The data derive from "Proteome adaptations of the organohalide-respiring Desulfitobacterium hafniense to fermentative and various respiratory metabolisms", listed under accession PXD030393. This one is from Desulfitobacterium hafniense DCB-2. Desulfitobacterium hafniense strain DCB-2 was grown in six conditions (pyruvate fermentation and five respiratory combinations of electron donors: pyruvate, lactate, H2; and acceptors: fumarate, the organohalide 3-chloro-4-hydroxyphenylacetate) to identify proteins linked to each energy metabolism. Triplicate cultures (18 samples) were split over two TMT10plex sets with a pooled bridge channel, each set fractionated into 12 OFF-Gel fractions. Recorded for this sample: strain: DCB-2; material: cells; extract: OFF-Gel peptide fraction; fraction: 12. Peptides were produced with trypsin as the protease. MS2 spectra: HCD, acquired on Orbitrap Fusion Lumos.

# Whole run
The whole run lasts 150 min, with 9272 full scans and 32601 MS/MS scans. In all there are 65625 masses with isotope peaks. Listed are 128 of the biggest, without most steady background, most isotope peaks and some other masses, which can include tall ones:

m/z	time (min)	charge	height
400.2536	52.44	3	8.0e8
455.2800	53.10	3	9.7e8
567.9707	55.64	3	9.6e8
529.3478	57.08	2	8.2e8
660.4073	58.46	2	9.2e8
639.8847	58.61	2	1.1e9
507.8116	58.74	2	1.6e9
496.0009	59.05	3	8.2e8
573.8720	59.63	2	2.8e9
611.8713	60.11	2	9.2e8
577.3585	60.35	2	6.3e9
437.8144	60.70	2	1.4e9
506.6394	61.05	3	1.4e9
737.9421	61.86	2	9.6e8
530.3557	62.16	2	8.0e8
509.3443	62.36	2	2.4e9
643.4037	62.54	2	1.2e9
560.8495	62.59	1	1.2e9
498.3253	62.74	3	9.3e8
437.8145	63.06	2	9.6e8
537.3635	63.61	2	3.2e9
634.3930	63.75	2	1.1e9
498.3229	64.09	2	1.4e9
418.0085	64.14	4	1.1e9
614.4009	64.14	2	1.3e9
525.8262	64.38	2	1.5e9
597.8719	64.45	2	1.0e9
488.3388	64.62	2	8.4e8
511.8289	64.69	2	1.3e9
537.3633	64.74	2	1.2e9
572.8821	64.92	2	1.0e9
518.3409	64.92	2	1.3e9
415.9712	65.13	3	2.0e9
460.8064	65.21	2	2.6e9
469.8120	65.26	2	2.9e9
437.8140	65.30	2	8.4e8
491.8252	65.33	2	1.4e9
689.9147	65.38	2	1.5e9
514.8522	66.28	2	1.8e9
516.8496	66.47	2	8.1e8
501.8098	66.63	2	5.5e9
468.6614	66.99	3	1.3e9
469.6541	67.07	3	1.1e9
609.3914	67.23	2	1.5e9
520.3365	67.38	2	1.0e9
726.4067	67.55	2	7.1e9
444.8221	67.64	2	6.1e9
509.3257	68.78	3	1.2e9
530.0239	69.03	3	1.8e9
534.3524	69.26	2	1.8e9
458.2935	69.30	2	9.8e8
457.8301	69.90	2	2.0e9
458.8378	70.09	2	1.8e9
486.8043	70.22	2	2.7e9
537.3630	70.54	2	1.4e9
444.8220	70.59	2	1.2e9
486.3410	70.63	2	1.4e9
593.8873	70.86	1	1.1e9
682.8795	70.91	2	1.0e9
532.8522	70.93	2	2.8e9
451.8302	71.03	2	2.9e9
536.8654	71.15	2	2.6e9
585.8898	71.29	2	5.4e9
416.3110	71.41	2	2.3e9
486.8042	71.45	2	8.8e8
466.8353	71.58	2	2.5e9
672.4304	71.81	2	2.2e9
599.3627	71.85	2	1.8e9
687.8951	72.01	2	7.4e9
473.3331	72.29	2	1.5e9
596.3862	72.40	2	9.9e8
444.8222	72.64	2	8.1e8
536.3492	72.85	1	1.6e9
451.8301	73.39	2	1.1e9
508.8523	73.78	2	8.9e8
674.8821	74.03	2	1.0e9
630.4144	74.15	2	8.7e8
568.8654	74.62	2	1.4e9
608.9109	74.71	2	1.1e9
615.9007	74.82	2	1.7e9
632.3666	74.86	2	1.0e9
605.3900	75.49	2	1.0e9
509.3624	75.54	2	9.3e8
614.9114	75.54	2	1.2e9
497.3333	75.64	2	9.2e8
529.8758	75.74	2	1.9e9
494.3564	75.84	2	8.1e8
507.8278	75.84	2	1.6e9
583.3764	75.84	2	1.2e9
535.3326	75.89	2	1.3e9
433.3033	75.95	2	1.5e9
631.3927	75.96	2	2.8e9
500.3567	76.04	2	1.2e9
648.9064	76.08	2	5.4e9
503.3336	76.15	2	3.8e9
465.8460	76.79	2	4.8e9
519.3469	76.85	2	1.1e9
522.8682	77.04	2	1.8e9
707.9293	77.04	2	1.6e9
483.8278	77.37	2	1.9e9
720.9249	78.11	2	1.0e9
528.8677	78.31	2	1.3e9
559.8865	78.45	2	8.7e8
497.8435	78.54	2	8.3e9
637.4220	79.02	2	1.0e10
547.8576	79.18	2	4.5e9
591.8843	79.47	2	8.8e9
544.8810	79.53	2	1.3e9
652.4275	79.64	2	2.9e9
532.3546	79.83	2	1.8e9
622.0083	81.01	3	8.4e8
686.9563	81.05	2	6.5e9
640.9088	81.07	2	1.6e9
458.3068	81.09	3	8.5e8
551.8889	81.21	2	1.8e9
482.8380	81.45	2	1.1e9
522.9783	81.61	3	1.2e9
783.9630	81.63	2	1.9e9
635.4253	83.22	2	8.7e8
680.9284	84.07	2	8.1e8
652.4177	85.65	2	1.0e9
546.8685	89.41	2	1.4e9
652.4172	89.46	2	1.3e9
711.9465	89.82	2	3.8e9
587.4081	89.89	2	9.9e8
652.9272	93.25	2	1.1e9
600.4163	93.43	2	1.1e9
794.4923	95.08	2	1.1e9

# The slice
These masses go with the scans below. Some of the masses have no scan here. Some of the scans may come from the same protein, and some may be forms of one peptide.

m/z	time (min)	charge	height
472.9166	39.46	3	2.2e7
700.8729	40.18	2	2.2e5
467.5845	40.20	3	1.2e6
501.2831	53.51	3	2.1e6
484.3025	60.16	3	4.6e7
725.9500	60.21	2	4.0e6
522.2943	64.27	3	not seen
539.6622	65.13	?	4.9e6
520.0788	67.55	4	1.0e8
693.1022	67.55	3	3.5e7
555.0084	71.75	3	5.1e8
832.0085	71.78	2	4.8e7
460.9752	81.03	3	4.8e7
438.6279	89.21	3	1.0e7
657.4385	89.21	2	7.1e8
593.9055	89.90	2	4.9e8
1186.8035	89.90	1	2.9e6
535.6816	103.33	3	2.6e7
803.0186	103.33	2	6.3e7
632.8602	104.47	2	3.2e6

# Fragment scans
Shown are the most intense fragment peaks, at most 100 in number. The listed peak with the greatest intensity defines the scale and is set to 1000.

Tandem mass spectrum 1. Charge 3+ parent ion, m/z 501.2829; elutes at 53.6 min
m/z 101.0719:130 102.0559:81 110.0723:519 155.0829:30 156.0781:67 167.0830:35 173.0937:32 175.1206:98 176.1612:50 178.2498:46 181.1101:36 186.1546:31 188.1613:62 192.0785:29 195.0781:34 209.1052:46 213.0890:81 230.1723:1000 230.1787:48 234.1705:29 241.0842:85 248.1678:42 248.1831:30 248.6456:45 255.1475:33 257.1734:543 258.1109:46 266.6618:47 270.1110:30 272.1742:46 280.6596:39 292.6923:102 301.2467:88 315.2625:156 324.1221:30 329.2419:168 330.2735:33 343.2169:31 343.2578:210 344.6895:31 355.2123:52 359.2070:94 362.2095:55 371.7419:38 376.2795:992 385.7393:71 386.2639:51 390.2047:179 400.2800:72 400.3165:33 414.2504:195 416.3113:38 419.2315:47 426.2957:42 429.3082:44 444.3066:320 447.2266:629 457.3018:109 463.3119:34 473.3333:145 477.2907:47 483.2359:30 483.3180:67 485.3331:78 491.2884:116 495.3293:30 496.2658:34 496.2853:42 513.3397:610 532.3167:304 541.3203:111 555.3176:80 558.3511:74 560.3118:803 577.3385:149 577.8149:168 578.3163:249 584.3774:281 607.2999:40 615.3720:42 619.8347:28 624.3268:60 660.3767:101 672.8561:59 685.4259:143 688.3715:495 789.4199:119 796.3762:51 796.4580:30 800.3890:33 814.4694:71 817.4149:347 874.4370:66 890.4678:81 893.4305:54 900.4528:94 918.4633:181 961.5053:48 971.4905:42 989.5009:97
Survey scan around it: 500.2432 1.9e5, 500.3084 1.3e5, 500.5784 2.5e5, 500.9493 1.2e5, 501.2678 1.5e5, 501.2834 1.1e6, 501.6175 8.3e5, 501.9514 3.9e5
Identified fragments: 376.2795 y1; 513.3397 y2; 257.1734 y2++; 584.3774 y3; 292.6923 y3++; 685.4259 y4; 343.2169 y4++; 814.4694 y5; 390.2047 b1; 447.2266 b2; 560.3118 b3; 688.3715 b4; 817.4149 b5; 918.4633 b6; 989.5009 b7; 495.3293 y2-H2O; 796.4580 y5-H2O; 800.3890 b5-NH3; 900.4528 b6-H2O; 971.4905 b7-H2O; 362.2095 a1; 419.2315 a2; 532.3167 a3; 660.3767 a4; 789.4199 a5; 890.4678 a6; 961.5053 a7; 155.0829 int TA-H2O; 173.0937 int TA; 181.1101 int AH-CO; 209.1052 int AH; 258.1109 int QE; 101.0719 imm Q; 102.0559 imm E; 110.0723 imm H; 230.1723 cleaved tag
Candidates, best first:
1. [TMT6plex]-C[Carbamidomethyl]GLQETAHK[TMT6plex] (very strong, 99%)
From: FMN-binding domain protein (Dhaf_0738, B8FW16)

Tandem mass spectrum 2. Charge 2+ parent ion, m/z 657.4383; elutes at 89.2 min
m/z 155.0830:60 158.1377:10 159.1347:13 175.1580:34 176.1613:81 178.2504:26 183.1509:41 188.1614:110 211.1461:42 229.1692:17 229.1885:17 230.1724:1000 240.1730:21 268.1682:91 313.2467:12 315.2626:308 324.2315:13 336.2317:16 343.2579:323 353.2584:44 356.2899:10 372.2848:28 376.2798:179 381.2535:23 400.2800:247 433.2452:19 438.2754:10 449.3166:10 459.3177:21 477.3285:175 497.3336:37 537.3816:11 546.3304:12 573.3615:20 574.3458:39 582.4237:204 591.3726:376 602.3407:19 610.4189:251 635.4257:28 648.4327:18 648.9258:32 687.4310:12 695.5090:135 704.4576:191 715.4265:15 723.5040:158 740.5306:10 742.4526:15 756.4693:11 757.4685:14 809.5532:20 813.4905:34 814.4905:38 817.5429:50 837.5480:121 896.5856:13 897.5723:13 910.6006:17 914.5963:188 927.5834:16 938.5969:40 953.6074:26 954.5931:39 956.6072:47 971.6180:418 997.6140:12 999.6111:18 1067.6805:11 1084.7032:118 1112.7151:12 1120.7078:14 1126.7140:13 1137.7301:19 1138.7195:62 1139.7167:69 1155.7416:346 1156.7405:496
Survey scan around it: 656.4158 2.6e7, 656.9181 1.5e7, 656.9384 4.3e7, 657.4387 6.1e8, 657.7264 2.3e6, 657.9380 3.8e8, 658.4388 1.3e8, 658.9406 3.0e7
Identified fragments: 376.2798 y1; 477.3285 y2; 591.3726 y3; 704.4576 y4; 817.5429 y5; 914.5963 y6; 971.6180 y7; 343.2579 b1; 400.2800 b2; 497.3336 b3; 610.4189 b4; 723.5040 b5; 837.5480 b6; 938.5969 b7; 459.3177 y2-H2O; 573.3615 y3-H2O; 574.3458 y3-NH3; 687.4310 y4-NH3; 896.5856 y6-H2O; 897.5723 y6-NH3; 953.6074 y7-H2O; 954.5931 y7-NH3; 315.2626 a1; 372.2848 a2; 582.4237 a4; 695.5090 a5; 809.5532 a6; 910.6006 a7; 648.4327 p-H2O++; 648.9258 p-NH3++; 155.0830 int GP; 183.1509 int PL-CO; 211.1461 int PL; 268.1682 int GPL; 324.2315 int PLI; 381.2535 int GPLI; 438.2754 int PLIN; 230.1724 cleaved tag
Candidates, best first:
1. [TMT6plex]-LGPLINTK[TMT6plex] (very strong, 99%)
From: FMN-binding domain protein (Dhaf_0738, B8FW16)

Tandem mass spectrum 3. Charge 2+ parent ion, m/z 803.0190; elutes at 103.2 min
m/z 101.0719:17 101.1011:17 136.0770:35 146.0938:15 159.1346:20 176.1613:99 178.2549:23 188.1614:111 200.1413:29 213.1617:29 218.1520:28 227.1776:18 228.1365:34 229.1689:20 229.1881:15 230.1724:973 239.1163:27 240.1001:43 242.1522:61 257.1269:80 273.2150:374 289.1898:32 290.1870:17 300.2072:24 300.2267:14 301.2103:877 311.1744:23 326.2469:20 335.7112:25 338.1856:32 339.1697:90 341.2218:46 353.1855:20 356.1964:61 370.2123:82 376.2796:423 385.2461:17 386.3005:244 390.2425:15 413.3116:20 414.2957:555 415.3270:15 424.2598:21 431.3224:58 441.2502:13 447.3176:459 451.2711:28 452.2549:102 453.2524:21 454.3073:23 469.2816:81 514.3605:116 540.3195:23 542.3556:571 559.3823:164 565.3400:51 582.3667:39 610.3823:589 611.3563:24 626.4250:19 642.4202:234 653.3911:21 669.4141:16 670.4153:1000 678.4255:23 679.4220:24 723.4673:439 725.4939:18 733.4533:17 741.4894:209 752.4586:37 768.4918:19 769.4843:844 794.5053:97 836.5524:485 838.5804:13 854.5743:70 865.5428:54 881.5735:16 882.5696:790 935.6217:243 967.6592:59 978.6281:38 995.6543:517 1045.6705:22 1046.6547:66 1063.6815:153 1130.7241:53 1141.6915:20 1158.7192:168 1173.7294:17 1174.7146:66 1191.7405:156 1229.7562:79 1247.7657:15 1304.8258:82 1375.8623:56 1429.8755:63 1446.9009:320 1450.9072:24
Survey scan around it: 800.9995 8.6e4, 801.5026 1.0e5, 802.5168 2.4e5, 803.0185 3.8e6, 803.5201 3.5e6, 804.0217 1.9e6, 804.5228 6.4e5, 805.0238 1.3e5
Identified fragments: 376.2796 y1; 447.3176 y2; 610.3823 y3; 723.4673 y4; 836.5524 y5; 935.6217 y6; 1063.6815 y7; 1191.7405 y8; 1304.8258 y9; 301.2103 b1; 414.2957 b2; 542.3556 b3; 670.4153 b4; 769.4843 b5; 882.5696 b6; 995.6543 b7; 1158.7192 b8; 1229.7562 b9; 1046.6547 y7-NH3; 1174.7146 y8-NH3; 653.3911 b4-NH3; 752.4586 b5-NH3; 865.5428 b6-NH3; 978.6281 b7-NH3; 1141.6915 b8-NH3; 273.2150 a1; 386.3005 a2; 514.3605 a3; 642.4202 a4; 741.4894 a5; 854.5743 a6; 967.6592 a7; 1130.7241 a8; 794.5053 p-NH3++; 200.1413 int QV-CO; 213.1617 int VL; 227.1776 int LL; 228.1365 int QV; 242.1522 int IQ; 257.1269 int QQ; 326.2469 int VLL; 341.2218 int QVL; 356.1964 int QQV; 370.2123 int IQQ; 390.2425 int LLY; 454.3073 int QVLL; 469.2816 int IQQV; 101.0719 imm Q; 136.0770 imm Y; 230.1724 cleaved tag
Candidates, best first:
1. [TMT6plex]-AIQQVLLYAK[TMT6plex] (very strong, 99%)
From: Dihydropteroate synthase DHPS (Dhaf_0722, B8FW00)

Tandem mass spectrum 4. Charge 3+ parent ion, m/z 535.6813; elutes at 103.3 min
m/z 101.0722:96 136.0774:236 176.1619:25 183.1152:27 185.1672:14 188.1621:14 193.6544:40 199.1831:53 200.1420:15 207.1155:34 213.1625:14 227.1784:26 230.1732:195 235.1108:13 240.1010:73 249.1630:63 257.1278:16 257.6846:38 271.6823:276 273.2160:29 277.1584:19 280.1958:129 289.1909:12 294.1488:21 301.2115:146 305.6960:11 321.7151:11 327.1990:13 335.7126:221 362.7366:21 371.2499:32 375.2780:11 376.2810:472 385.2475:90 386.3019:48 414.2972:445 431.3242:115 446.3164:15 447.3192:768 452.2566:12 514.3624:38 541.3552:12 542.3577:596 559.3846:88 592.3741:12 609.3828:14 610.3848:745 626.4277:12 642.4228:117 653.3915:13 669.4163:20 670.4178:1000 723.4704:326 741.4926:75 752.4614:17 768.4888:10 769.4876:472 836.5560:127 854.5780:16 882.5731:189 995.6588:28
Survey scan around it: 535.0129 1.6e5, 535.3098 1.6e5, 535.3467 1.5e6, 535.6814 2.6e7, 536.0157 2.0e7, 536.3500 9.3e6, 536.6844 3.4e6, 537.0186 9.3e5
The same neutral mass as scan 3, at another charge and at about the same time. The peaks in common include that scan's b5, b6, b7, y1, y2, y3, y4 and y5.
Identified fragments: 376.2810 y1; 447.3192 y2; 610.3848 y3; 305.6960 y3++; 723.4704 y4; 836.5560 y5; 301.2115 b1; 414.2972 b2; 542.3577 b3; 670.4178 b4; 769.4876 b5; 882.5731 b6; 995.6588 b7; 592.3741 y3-H2O; 653.3915 b4-NH3; 752.4614 b5-NH3; 273.2160 a1; 386.3019 a2; 514.3624 a3; 642.4228 a4; 741.4926 a5; 854.5780 a6; 185.1672 int VL-CO; 199.1831 int LL-CO; 207.1155 int YA-CO; 213.1625 int VL; 227.1784 int LL; 235.1108 int YA; 249.1630 int LY-CO; 257.1278 int QQ; 277.1584 int LY; 101.0722 imm Q; 136.0774 imm Y; 230.1732 cleaved tag
Candidates, best first:
1. [TMT6plex]-AIQQVLLYAK[TMT6plex] (very strong, 99%)
From: Dihydropteroate synthase DHPS (Dhaf_0722, B8FW00)

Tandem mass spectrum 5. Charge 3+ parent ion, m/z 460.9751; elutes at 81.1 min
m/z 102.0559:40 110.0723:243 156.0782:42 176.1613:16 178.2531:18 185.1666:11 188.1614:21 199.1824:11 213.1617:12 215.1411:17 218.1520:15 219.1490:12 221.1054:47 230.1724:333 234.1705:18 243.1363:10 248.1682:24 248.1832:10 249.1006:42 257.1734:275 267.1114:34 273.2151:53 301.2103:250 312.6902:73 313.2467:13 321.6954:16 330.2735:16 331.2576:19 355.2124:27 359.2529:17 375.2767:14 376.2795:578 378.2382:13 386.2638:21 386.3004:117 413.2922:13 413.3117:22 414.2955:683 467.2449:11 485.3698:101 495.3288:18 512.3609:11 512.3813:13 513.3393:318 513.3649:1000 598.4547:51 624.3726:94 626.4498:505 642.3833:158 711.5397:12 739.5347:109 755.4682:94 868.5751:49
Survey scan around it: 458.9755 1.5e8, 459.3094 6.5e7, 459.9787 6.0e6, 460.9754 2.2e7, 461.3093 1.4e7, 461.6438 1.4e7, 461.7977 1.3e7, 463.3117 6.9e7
Identified fragments: 376.2795 y1; 513.3393 y2; 257.1734 y2++; 642.3833 y3; 321.6954 y3++; 755.4682 y4; 378.2382 y4++; 301.2103 b1; 414.2955 b2; 513.3649 b3; 626.4498 b4; 739.5347 b5; 868.5751 b6; 359.2529 y1-NH3; 495.3288 y2-H2O; 624.3726 y3-H2O; 312.6902 y3-H2O++; 273.2151 a1; 386.3004 a2; 485.3698 a3; 598.4547 a4; 711.5397 a5; 185.1666 int IV-CO; 213.1617 int IV; 215.1411 int LE-CO; 243.1363 int LE; 249.1006 int EH-H2O; 267.1114 int EH; 102.0559 imm E; 110.0723 imm H; 230.1724 cleaved tag
Candidates, best first:
1. [TMT6plex]-AIVILEHK[TMT6plex] (very strong, 99%)
From: FMN-binding domain protein (Dhaf_0738, B8FW16)

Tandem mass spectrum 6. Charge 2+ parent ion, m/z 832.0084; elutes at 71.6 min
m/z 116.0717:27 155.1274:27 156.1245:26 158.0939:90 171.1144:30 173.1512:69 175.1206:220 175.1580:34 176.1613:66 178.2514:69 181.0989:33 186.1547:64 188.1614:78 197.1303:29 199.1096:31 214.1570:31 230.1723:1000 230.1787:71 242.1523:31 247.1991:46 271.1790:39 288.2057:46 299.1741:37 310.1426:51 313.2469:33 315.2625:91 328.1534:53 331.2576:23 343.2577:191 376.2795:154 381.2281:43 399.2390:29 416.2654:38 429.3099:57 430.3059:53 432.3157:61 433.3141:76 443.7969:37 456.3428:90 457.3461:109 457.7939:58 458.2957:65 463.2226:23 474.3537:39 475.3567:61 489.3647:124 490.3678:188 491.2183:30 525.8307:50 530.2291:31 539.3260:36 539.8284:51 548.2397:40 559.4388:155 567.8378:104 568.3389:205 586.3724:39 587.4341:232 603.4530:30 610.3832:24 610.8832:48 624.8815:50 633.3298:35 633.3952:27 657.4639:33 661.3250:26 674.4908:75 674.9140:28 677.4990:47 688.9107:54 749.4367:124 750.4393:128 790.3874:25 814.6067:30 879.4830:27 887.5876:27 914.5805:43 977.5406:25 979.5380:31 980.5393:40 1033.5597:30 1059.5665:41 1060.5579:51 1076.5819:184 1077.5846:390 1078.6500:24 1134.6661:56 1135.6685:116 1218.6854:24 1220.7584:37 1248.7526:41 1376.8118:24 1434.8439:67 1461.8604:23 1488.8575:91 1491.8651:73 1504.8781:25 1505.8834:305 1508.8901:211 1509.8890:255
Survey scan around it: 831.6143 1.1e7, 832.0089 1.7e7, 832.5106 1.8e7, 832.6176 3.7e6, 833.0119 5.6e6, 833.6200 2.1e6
Identified fragments: 175.1206 y1; 288.2057 y2; 416.2654 y3; 586.3724 y5; 749.4367 y6; 979.5380 y8; 1076.5819 y9; 587.4341 b1; 914.5805 b4; 539.3260 b5++; 1134.6661 b6; 567.8378 b6++; 158.0939 y1-NH3; 271.1790 y2-NH3; 399.2390 y3-NH3; 1059.5665 y9-NH3; 559.4388 a1; 299.1741 int GIQ; 310.1426 int PTE-H2O; 328.1534 int PTE; 463.2226 int EYGI; 491.2183 int PTEY; 548.2397 int PTEYG; 661.3250 int PTEYGI; 230.1723 cleaved tag
Candidates, best first:
1. [TMT6plex]-K[TMT6plex]PTEYGIQLR (very strong, 99%)
From: Small ribosomal subunit protein uS4 (rpsD, B8G1Z3)

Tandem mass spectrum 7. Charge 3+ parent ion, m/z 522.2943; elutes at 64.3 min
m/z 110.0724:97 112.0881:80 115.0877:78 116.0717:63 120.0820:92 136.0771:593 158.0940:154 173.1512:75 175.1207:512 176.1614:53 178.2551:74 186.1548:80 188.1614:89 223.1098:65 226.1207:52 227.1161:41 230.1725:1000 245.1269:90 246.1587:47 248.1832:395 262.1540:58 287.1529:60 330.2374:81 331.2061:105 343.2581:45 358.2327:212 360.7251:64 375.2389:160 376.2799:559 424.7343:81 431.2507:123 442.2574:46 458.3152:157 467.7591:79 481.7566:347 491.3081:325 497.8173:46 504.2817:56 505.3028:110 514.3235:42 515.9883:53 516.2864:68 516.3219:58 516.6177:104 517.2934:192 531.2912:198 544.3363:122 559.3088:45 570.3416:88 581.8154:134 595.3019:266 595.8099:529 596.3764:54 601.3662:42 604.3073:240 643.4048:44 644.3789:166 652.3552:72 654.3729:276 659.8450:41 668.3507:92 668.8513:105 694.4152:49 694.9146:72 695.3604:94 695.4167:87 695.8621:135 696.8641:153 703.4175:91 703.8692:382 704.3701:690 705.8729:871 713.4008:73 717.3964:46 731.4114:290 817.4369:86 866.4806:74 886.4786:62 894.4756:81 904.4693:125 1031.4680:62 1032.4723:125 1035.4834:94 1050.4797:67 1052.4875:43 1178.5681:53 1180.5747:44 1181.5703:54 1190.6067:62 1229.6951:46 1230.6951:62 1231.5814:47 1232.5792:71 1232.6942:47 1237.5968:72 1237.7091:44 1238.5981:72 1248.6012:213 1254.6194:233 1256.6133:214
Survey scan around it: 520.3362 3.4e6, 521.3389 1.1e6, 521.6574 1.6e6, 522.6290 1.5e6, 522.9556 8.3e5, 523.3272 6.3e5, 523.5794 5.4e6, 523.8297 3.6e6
Identified fragments: 376.2799 y1; 491.3081 y2; 246.1587 y2++; 654.3729 y3; 817.4369 y4; 904.4693 y5; 358.2327 b1; 505.3028 b2; 331.2061 b3++; 595.3019 b7++; 1190.6067 y7-NH3; 595.8099 y7-NH3++; 644.3789 b3-NH3; 731.4114 b4-NH3; 894.4756 b5-NH3; 330.2374 a1; 516.2864 p-H2O+++; 516.6177 p-NH3+++; 112.0881 imm R-NH3; 120.0820 imm F; 136.0771 imm Y; 230.1725 cleaved tag
Candidates, best first:
1. [TMT6plex]-QFRSYYDK[TMT6plex] (very strong, 99%)
From: Small ribosomal subunit protein uS4 (rpsD, B8G1Z3)

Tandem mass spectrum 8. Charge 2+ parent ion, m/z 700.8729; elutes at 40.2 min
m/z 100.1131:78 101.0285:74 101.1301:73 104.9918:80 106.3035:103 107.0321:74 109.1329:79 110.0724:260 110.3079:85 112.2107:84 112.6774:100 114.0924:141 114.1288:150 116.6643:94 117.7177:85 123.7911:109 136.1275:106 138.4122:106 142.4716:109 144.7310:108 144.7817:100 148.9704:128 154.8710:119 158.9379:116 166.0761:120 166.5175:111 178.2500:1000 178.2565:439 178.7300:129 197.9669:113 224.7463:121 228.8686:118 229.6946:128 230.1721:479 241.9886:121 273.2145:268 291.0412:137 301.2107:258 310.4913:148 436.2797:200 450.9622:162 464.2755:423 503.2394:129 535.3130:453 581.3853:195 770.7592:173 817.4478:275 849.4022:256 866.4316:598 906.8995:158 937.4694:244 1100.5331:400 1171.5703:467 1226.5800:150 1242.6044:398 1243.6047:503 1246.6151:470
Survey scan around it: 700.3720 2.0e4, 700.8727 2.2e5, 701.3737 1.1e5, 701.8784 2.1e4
Identified fragments: 866.4316 y8; 937.4694 y9; 1100.5331 y10; 301.2107 b1; 464.2755 b2; 535.3130 b3; 817.4478 b6; 849.4022 y8-NH3; 273.2145 a1; 436.2797 a2; 110.0724 imm H; 230.1721 cleaved tag
Candidates, best first:
1. [TMT6plex]-AYAPGQHGQSR (strong, 90%)
From: Small ribosomal subunit protein uS4 (rpsD, B8G1Z3)

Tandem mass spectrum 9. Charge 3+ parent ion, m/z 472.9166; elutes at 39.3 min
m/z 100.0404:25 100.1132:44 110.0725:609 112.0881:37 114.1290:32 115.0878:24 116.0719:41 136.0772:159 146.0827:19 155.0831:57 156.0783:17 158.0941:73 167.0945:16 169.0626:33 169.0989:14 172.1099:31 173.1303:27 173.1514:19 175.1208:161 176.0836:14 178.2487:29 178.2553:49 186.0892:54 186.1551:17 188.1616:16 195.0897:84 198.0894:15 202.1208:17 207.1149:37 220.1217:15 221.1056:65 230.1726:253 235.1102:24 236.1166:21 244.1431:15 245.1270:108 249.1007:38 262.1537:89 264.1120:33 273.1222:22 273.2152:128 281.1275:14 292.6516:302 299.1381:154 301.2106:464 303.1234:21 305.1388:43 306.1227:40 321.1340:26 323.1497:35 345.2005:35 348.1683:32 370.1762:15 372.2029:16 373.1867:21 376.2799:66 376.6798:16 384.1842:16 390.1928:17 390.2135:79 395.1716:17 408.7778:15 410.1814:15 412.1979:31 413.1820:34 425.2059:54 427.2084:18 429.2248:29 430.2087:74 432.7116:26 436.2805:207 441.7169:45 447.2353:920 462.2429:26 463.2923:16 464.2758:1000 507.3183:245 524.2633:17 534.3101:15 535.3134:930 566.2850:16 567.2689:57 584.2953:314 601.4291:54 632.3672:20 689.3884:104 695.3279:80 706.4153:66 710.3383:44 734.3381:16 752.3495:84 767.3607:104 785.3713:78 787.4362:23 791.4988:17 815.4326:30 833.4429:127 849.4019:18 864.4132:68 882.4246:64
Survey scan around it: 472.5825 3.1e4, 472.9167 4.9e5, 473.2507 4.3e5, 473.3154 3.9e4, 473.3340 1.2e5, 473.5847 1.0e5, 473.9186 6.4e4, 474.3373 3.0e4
Identified fragments: nothing assigned
Candidates, best first: not identified

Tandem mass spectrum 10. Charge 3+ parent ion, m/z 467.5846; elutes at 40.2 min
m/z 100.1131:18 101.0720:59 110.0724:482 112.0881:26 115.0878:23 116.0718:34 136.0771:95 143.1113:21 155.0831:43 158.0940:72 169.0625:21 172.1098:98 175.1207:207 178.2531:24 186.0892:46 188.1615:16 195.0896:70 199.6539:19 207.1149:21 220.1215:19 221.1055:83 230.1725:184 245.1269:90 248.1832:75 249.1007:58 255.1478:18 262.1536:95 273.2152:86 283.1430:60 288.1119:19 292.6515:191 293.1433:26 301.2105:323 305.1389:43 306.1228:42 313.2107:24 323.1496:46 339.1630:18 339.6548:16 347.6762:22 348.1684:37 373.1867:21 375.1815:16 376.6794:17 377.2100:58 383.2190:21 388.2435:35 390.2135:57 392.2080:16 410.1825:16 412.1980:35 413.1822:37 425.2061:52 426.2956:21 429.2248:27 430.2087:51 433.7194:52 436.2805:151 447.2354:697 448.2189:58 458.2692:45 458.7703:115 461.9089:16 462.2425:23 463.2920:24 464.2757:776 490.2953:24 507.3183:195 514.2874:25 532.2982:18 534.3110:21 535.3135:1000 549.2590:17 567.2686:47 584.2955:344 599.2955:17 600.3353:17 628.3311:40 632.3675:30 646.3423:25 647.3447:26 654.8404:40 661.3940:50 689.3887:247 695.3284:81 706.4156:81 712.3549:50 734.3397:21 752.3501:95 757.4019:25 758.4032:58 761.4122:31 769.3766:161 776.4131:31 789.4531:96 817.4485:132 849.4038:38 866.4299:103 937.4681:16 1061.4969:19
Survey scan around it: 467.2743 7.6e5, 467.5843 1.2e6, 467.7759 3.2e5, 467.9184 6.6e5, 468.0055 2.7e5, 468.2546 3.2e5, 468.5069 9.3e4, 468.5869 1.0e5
The same neutral mass as scan 8, at another charge and at about the same time. The peaks in common include scan 8's b1, b2, b3, b6, y8 and y9.
Identified fragments: 175.1207 y1; 262.1536 y2; 390.2135 y3; 447.2354 y4; 584.2955 y5; 292.6515 y5++; 712.3549 y6; 769.3766 y7; 866.4299 y8; 433.7194 y8++; 937.4681 y9; 301.2105 b1; 464.2757 b2; 535.3135 b3; 632.3675 b4; 689.3887 b5; 817.4485 b6; 158.0940 y1-NH3; 245.1269 y2-NH3; 373.1867 y3-NH3; 429.2248 y4-H2O; 430.2087 y4-NH3; 567.2686 y5-NH3; 695.3284 y6-NH3; 347.6762 y6-H2O++; 348.1684 y6-NH3++; 752.3501 y7-NH3; 376.6794 y7-NH3++; 849.4038 y8-NH3; 425.2061 y8-NH3++; 273.2152 a1; 436.2805 a2; 507.3183 a3; 661.3940 a5; 789.4531 a6; 461.9089 p-NH3+++; 155.0831 int PG; 186.0892 int GQ; 195.0896 int HG; 283.1430 int PGQ; 323.1496 int GQH; 410.1825 int HGQS; 101.0720 imm Q; 110.0724 imm H; 112.0881 imm R-NH3; 136.0771 imm Y; 230.1725 cleaved tag; 462.2425 p-NH3+++ iso1
Candidates, best first:
1. [TMT6plex]-AYAPGQHGQSR (very strong, 99%)
From: Small ribosomal subunit protein uS4 (rpsD, B8G1Z3)

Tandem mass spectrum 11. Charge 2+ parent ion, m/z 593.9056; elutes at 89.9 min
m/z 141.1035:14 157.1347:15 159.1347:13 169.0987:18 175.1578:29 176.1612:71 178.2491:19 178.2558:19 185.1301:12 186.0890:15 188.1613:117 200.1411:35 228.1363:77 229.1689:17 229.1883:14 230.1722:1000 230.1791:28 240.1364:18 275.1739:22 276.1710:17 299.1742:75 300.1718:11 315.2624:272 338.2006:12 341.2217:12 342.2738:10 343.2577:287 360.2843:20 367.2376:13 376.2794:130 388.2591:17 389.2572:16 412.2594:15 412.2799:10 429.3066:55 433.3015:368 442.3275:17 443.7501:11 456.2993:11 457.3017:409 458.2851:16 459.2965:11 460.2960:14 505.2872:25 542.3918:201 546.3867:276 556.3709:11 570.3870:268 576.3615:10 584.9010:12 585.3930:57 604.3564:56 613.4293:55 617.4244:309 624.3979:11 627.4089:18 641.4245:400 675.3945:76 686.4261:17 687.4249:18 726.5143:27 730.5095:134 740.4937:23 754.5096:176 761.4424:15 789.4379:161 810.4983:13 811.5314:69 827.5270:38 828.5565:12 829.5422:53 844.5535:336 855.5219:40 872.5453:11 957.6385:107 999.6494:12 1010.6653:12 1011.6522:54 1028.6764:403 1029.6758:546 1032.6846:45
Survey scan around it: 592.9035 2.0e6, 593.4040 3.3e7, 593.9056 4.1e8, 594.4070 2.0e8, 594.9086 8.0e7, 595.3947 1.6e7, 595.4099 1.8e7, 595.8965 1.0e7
Identified fragments: 376.2794 y1; 433.3015 y2; 546.3867 y3; 617.4244 y4; 730.5095 y5; 844.5535 y6; 343.2577 b1; 457.3017 b2; 570.3870 b3; 641.4245 b4; 754.5096 b5; 811.5314 b6; 827.5270 y6-NH3; 624.3979 b4-NH3; 315.2624 a1; 429.3066 a2; 542.3918 a3; 613.4293 a4; 726.5143 a5; 584.9010 p-H2O++; 585.3930 p-NH3++; 157.1347 int LA-CO; 185.1301 int LA; 200.1411 int NL-CO; 228.1363 int NL; 299.1742 int NLA; 412.2594 int NLAL; 230.1722 cleaved tag
Candidates, best first:
1. [TMT6plex]-INLALGK[TMT6plex] (very strong, 99%)
From: FMN-binding domain protein (Dhaf_0738, B8FW16)

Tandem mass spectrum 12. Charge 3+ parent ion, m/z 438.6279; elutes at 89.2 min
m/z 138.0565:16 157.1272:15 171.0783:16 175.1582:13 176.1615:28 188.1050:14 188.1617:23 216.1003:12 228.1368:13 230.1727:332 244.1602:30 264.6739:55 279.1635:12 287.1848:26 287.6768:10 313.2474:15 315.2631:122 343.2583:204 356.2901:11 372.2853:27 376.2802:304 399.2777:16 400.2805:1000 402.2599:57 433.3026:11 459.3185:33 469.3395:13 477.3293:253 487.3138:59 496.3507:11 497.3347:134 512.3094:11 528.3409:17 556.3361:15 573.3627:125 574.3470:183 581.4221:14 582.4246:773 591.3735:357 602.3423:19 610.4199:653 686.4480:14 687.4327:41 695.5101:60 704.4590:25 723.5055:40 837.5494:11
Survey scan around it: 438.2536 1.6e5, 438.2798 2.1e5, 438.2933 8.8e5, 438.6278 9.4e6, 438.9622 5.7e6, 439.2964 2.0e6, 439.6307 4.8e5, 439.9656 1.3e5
The same neutral mass as scan 2, at another charge and at about the same time. Shared peaks include that scan's b3, b4, b5, b6, y1, y2, y3 and y4.
Identified fragments: 376.2802 y1; 477.3293 y2; 591.3735 y3; 704.4590 y4; 343.2583 b1; 400.2805 b2; 497.3347 b3; 610.4199 b4; 723.5055 b5; 837.5494 b6; 459.3185 y2-H2O; 573.3627 y3-H2O; 574.3470 y3-NH3; 287.1848 y3-H2O++; 287.6768 y3-NH3++; 686.4480 y4-H2O; 687.4327 y4-NH3; 315.2631 a1; 372.2853 a2; 469.3395 a3; 582.4246 a4; 695.5101 a5; 188.1050 int NT-CO; 216.1003 int NT; 228.1368 int IN; 230.1727 cleaved tag
Candidates, best first:
1. [TMT6plex]-LGPLINTK[TMT6plex] (very strong, 99%)
From: FMN-binding domain protein (Dhaf_0738, B8FW16)

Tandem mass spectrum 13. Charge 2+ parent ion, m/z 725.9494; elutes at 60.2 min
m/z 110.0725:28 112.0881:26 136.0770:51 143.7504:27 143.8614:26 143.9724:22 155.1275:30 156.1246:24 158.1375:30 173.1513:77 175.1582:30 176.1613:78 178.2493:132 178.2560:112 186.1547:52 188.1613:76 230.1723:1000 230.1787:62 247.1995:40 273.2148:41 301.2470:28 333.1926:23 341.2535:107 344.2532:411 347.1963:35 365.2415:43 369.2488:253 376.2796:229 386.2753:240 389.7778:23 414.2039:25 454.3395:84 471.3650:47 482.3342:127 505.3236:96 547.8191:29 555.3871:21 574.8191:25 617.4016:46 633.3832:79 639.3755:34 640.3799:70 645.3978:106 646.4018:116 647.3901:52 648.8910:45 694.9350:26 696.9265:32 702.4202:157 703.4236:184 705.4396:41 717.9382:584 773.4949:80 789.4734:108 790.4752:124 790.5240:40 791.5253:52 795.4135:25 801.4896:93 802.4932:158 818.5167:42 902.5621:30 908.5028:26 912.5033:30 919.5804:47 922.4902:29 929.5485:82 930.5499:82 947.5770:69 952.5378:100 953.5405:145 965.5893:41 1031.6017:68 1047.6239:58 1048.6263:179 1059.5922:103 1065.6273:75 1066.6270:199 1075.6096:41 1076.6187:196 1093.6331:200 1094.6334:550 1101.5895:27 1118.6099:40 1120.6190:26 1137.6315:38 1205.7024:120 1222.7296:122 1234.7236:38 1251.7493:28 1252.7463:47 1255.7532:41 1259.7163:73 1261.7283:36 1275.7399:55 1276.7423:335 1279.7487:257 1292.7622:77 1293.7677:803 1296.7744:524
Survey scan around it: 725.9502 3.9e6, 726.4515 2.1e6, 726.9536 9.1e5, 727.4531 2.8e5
Identified fragments: 376.2796 y1; 505.3236 y2; 633.3832 y3; 789.4734 y5; 952.5378 y6; 1065.6273 y7; 386.2753 b1; 818.5167 b5; 1047.6239 y7-H2O; 482.3342 b2-NH3; 645.3978 b3-NH3; 702.4202 b4-NH3; 801.4896 b5-NH3; 929.5485 b6-NH3; 471.3650 a2; 790.5240 a5; 112.0881 imm R-NH3; 136.0770 imm Y; 230.1723 cleaved tag; 930.5499 b6-NH3 iso1
Candidates, best first:
1. [TMT6plex]-RIYGVQEK[TMT6plex] (very strong, 99%)
From: Small ribosomal subunit protein uS4 (rpsD, B8G1Z3)

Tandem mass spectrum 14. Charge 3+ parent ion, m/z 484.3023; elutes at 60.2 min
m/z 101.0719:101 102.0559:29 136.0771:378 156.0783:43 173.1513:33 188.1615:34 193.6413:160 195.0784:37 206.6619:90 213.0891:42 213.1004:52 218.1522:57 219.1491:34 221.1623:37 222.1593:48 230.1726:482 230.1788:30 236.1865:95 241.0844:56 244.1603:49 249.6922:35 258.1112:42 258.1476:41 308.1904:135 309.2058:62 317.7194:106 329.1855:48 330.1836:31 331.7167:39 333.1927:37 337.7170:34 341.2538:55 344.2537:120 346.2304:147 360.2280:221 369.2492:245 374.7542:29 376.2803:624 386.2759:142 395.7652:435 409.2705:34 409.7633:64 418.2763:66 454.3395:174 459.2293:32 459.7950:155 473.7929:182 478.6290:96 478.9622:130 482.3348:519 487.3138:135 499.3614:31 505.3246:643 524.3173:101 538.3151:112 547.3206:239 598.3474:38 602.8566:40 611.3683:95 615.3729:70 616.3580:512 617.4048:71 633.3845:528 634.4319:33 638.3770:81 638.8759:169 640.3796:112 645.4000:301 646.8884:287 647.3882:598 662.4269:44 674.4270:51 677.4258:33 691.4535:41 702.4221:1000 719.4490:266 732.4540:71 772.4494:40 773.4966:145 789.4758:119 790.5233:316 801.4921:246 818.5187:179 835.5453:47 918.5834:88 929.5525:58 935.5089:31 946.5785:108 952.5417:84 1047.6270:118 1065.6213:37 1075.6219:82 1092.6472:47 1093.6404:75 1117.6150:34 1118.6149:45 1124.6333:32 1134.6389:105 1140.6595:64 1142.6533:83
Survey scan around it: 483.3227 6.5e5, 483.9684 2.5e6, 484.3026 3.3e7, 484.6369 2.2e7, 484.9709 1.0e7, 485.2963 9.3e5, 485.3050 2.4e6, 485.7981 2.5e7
Same neutral mass as scan 13, in a different charge state and at about the same time. Shared peaks include scan 13's b1, b5, y1, y2, y3, y5, y6 and y7.
Identified fragments: 376.2803 y1; 505.3246 y2; 633.3845 y3; 732.4540 y4; 789.4758 y5; 952.5417 y6; 1065.6213 y7; 386.2759 b1; 193.6413 b1++; 499.3614 b2; 662.4269 b3; 331.7167 b3++; 719.4490 b4; 360.2280 b4++; 818.5187 b5; 409.7633 b5++; 946.5785 b6; 473.7929 b6++; 1075.6219 b7; 538.3151 b7++; 487.3138 y2-H2O; 244.1603 y2-H2O++; 615.3729 y3-H2O; 616.3580 y3-NH3; 308.1904 y3-H2O++; 772.4494 y5-NH3; 935.5089 y6-NH3; 524.3173 y7-H2O++; 482.3348 b2-NH3; 645.4000 b3-NH3; 702.4221 b4-NH3; 801.4921 b5-NH3; 929.5525 b6-NH3; 634.4319 a3; 691.4535 a4; 790.5233 a5; 918.5834 a6; 1047.6270 a7; 478.6290 p-NH3+++; 258.1112 int QE; 101.0719 imm Q; 102.0559 imm E; 136.0771 imm Y; 230.1726 cleaved tag; 478.9622 p-NH3+++ iso1
Candidates, best first:
1. [TMT6plex]-RIYGVQEK[TMT6plex] (very strong, 99%)
From: Small ribosomal subunit protein uS4 (rpsD, B8G1Z3)

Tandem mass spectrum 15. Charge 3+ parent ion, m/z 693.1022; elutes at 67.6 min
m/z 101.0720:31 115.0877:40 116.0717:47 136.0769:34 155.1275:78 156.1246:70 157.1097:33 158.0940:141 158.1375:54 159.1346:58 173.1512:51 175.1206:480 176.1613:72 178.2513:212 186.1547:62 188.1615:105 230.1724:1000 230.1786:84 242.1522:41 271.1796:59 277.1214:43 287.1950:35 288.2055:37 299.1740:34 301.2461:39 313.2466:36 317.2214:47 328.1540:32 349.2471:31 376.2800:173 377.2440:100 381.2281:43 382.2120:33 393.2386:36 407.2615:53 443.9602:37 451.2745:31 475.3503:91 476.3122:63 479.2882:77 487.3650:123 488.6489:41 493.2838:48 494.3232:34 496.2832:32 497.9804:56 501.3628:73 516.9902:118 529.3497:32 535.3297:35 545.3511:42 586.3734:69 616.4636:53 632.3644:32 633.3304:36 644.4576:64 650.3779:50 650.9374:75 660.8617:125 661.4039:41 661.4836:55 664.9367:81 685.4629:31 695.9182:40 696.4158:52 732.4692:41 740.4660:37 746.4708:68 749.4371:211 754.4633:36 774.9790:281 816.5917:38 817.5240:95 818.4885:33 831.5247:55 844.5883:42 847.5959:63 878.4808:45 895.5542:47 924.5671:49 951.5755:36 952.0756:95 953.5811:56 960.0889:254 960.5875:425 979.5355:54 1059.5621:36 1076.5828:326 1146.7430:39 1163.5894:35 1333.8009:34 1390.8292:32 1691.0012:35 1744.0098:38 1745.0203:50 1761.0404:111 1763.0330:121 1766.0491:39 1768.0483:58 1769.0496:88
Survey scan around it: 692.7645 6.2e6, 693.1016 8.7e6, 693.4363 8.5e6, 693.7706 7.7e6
Compared with scan 6, the neutral mass is about 414.28 Da heavier. The peaks in common include that scan's y1, y2, y5, y6, y8 and y9. Shifted by that mass, divided by the ion's charge: scan 6's b5++ to 746.4708 (b7++ here), b6++ to 774.9790 (b8++ here).
Identified fragments: 175.1206 y1; 288.2055 y2; 529.3497 y4; 586.3734 y5; 749.4371 y6; 878.4808 y7; 979.5355 y8; 1076.5828 y9; 287.1950 b1; 644.4576 b2; 501.3628 b3++; 664.9367 b6++; 746.4708 b7++; 774.9790 b8++; 831.5247 b9++; 895.5542 b10++; 157.1097 y1-H2O; 158.0940 y1-NH3; 271.1796 y2-NH3; 1059.5621 y9-NH3; 616.4636 a2; 299.1740 int GIQ; 328.1540 int PTE; 101.0720 imm Q; 136.0769 imm Y; 230.1724 cleaved tag
Candidates, best first:
1. [TMT6plex]-GK[TMT6plex]K[TMT6plex]PTEYGIQLR (very strong, 99%)
From: Small ribosomal subunit protein uS4 (rpsD, B8G1Z3)

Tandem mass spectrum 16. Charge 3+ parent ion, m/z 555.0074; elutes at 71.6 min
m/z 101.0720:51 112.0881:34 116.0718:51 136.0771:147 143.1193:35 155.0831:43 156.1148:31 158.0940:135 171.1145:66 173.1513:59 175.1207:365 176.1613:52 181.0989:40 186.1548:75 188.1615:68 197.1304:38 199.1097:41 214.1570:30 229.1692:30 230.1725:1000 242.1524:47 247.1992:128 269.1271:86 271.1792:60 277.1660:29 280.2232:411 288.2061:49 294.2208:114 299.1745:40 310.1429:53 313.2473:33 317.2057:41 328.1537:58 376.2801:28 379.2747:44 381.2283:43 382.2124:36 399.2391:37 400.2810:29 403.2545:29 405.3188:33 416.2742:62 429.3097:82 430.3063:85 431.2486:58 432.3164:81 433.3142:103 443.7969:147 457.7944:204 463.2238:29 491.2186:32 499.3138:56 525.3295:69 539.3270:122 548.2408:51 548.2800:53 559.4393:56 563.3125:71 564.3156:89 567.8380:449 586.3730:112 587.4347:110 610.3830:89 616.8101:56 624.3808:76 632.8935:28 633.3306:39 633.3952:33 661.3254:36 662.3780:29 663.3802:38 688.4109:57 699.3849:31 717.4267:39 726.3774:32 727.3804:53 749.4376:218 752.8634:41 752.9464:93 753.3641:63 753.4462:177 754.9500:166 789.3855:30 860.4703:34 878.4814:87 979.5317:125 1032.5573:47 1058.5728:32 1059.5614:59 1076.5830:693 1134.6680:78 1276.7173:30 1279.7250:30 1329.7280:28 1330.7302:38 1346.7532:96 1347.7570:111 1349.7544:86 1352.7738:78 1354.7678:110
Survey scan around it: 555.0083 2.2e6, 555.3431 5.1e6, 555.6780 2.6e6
The same neutral mass as scan 6, in a different charge state and at about the same time. The peaks in common include that scan's b6, b6++, y1, y2, y5, y6, y8 and y9.
Identified fragments: 175.1207 y1; 288.2061 y2; 586.3730 y5; 749.4376 y6; 878.4814 y7; 979.5317 y8; 1076.5830 y9; 587.4347 b1; 294.2208 b1++; 457.7944 b4++; 539.3270 b5++; 1134.6680 b6; 567.8380 b6++; 624.3808 b7++; 688.4109 b8++; 158.0940 y1-NH3; 271.1792 y2-NH3; 399.2391 y3-NH3; 860.4703 y7-H2O; 1058.5728 y9-H2O; 1059.5614 y9-NH3; 559.4393 a1; 299.1745 int GIQ; 310.1429 int PTE-H2O; 328.1537 int PTE; 463.2238 int EYGI; 491.2186 int PTEY; 548.2408 int PTEYG; 661.3254 int PTEYGI; 101.0720 imm Q; 112.0881 imm R-NH3; 136.0771 imm Y; 230.1725 cleaved tag
Candidates, best first:
1. [TMT6plex]-K[TMT6plex]PTEYGIQLR (very strong, 99%)
From: Small ribosomal subunit protein uS4 (rpsD, B8G1Z3)

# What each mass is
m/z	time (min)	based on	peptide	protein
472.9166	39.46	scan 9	unassigned	-
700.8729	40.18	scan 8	[TMT6plex]-AYAPGQHGQSR	rpsD
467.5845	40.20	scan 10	[TMT6plex]-AYAPGQHGQSR	rpsD
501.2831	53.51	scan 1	[TMT6plex]-C[Carbamidomethyl]GLQETAHK[TMT6plex]	FMN-binding domain protein (B8FW16)
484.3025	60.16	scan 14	[TMT6plex]-RIYGVQEK[TMT6plex]	rpsD
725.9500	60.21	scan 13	[TMT6plex]-RIYGVQEK[TMT6plex]	rpsD
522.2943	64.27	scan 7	[TMT6plex]-QFRSYYDK[TMT6plex]	rpsD
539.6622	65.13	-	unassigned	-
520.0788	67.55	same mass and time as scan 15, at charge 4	[TMT6plex]-GK[TMT6plex]K[TMT6plex]PTEYGIQLR	rpsD
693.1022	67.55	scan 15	[TMT6plex]-GK[TMT6plex]K[TMT6plex]PTEYGIQLR	rpsD
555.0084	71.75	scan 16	[TMT6plex]-K[TMT6plex]PTEYGIQLR	rpsD
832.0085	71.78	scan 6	[TMT6plex]-K[TMT6plex]PTEYGIQLR	rpsD
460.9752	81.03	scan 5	[TMT6plex]-AIVILEHK[TMT6plex]	FMN-binding domain protein (B8FW16)
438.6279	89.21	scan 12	[TMT6plex]-LGPLINTK[TMT6plex]	FMN-binding domain protein (B8FW16)
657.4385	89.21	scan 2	[TMT6plex]-LGPLINTK[TMT6plex]	FMN-binding domain protein (B8FW16)
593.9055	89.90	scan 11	[TMT6plex]-INLALGK[TMT6plex]	FMN-binding domain protein (B8FW16)
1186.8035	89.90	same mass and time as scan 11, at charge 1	[TMT6plex]-INLALGK[TMT6plex]	FMN-binding domain protein (B8FW16)
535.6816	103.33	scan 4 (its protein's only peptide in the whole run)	[TMT6plex]-AIQQVLLYAK[TMT6plex]	Dihydropteroate synthase DHPS (B8FW00) (rests on one peptide)
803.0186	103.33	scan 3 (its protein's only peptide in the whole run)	[TMT6plex]-AIQQVLLYAK[TMT6plex]	Dihydropteroate synthase DHPS (B8FW00) (rests on one peptide)
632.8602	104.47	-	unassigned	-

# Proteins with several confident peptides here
- Scans 1, 2, 5, 11 and 12: 4 peptides of FMN-binding domain protein (Dhaf_0738, B8FW16). These scans cover residues 92-99, 269-277, 281-287 and 376-383 of its 392 residues.
- Scans 6, 7, 8, 10, 13, 14, 15 and 16: 5 peptides of Small ribosomal subunit protein uS4 (rpsD, B8G1Z3). These scans cover residues 37-59 and 66-81 of its 208 residues.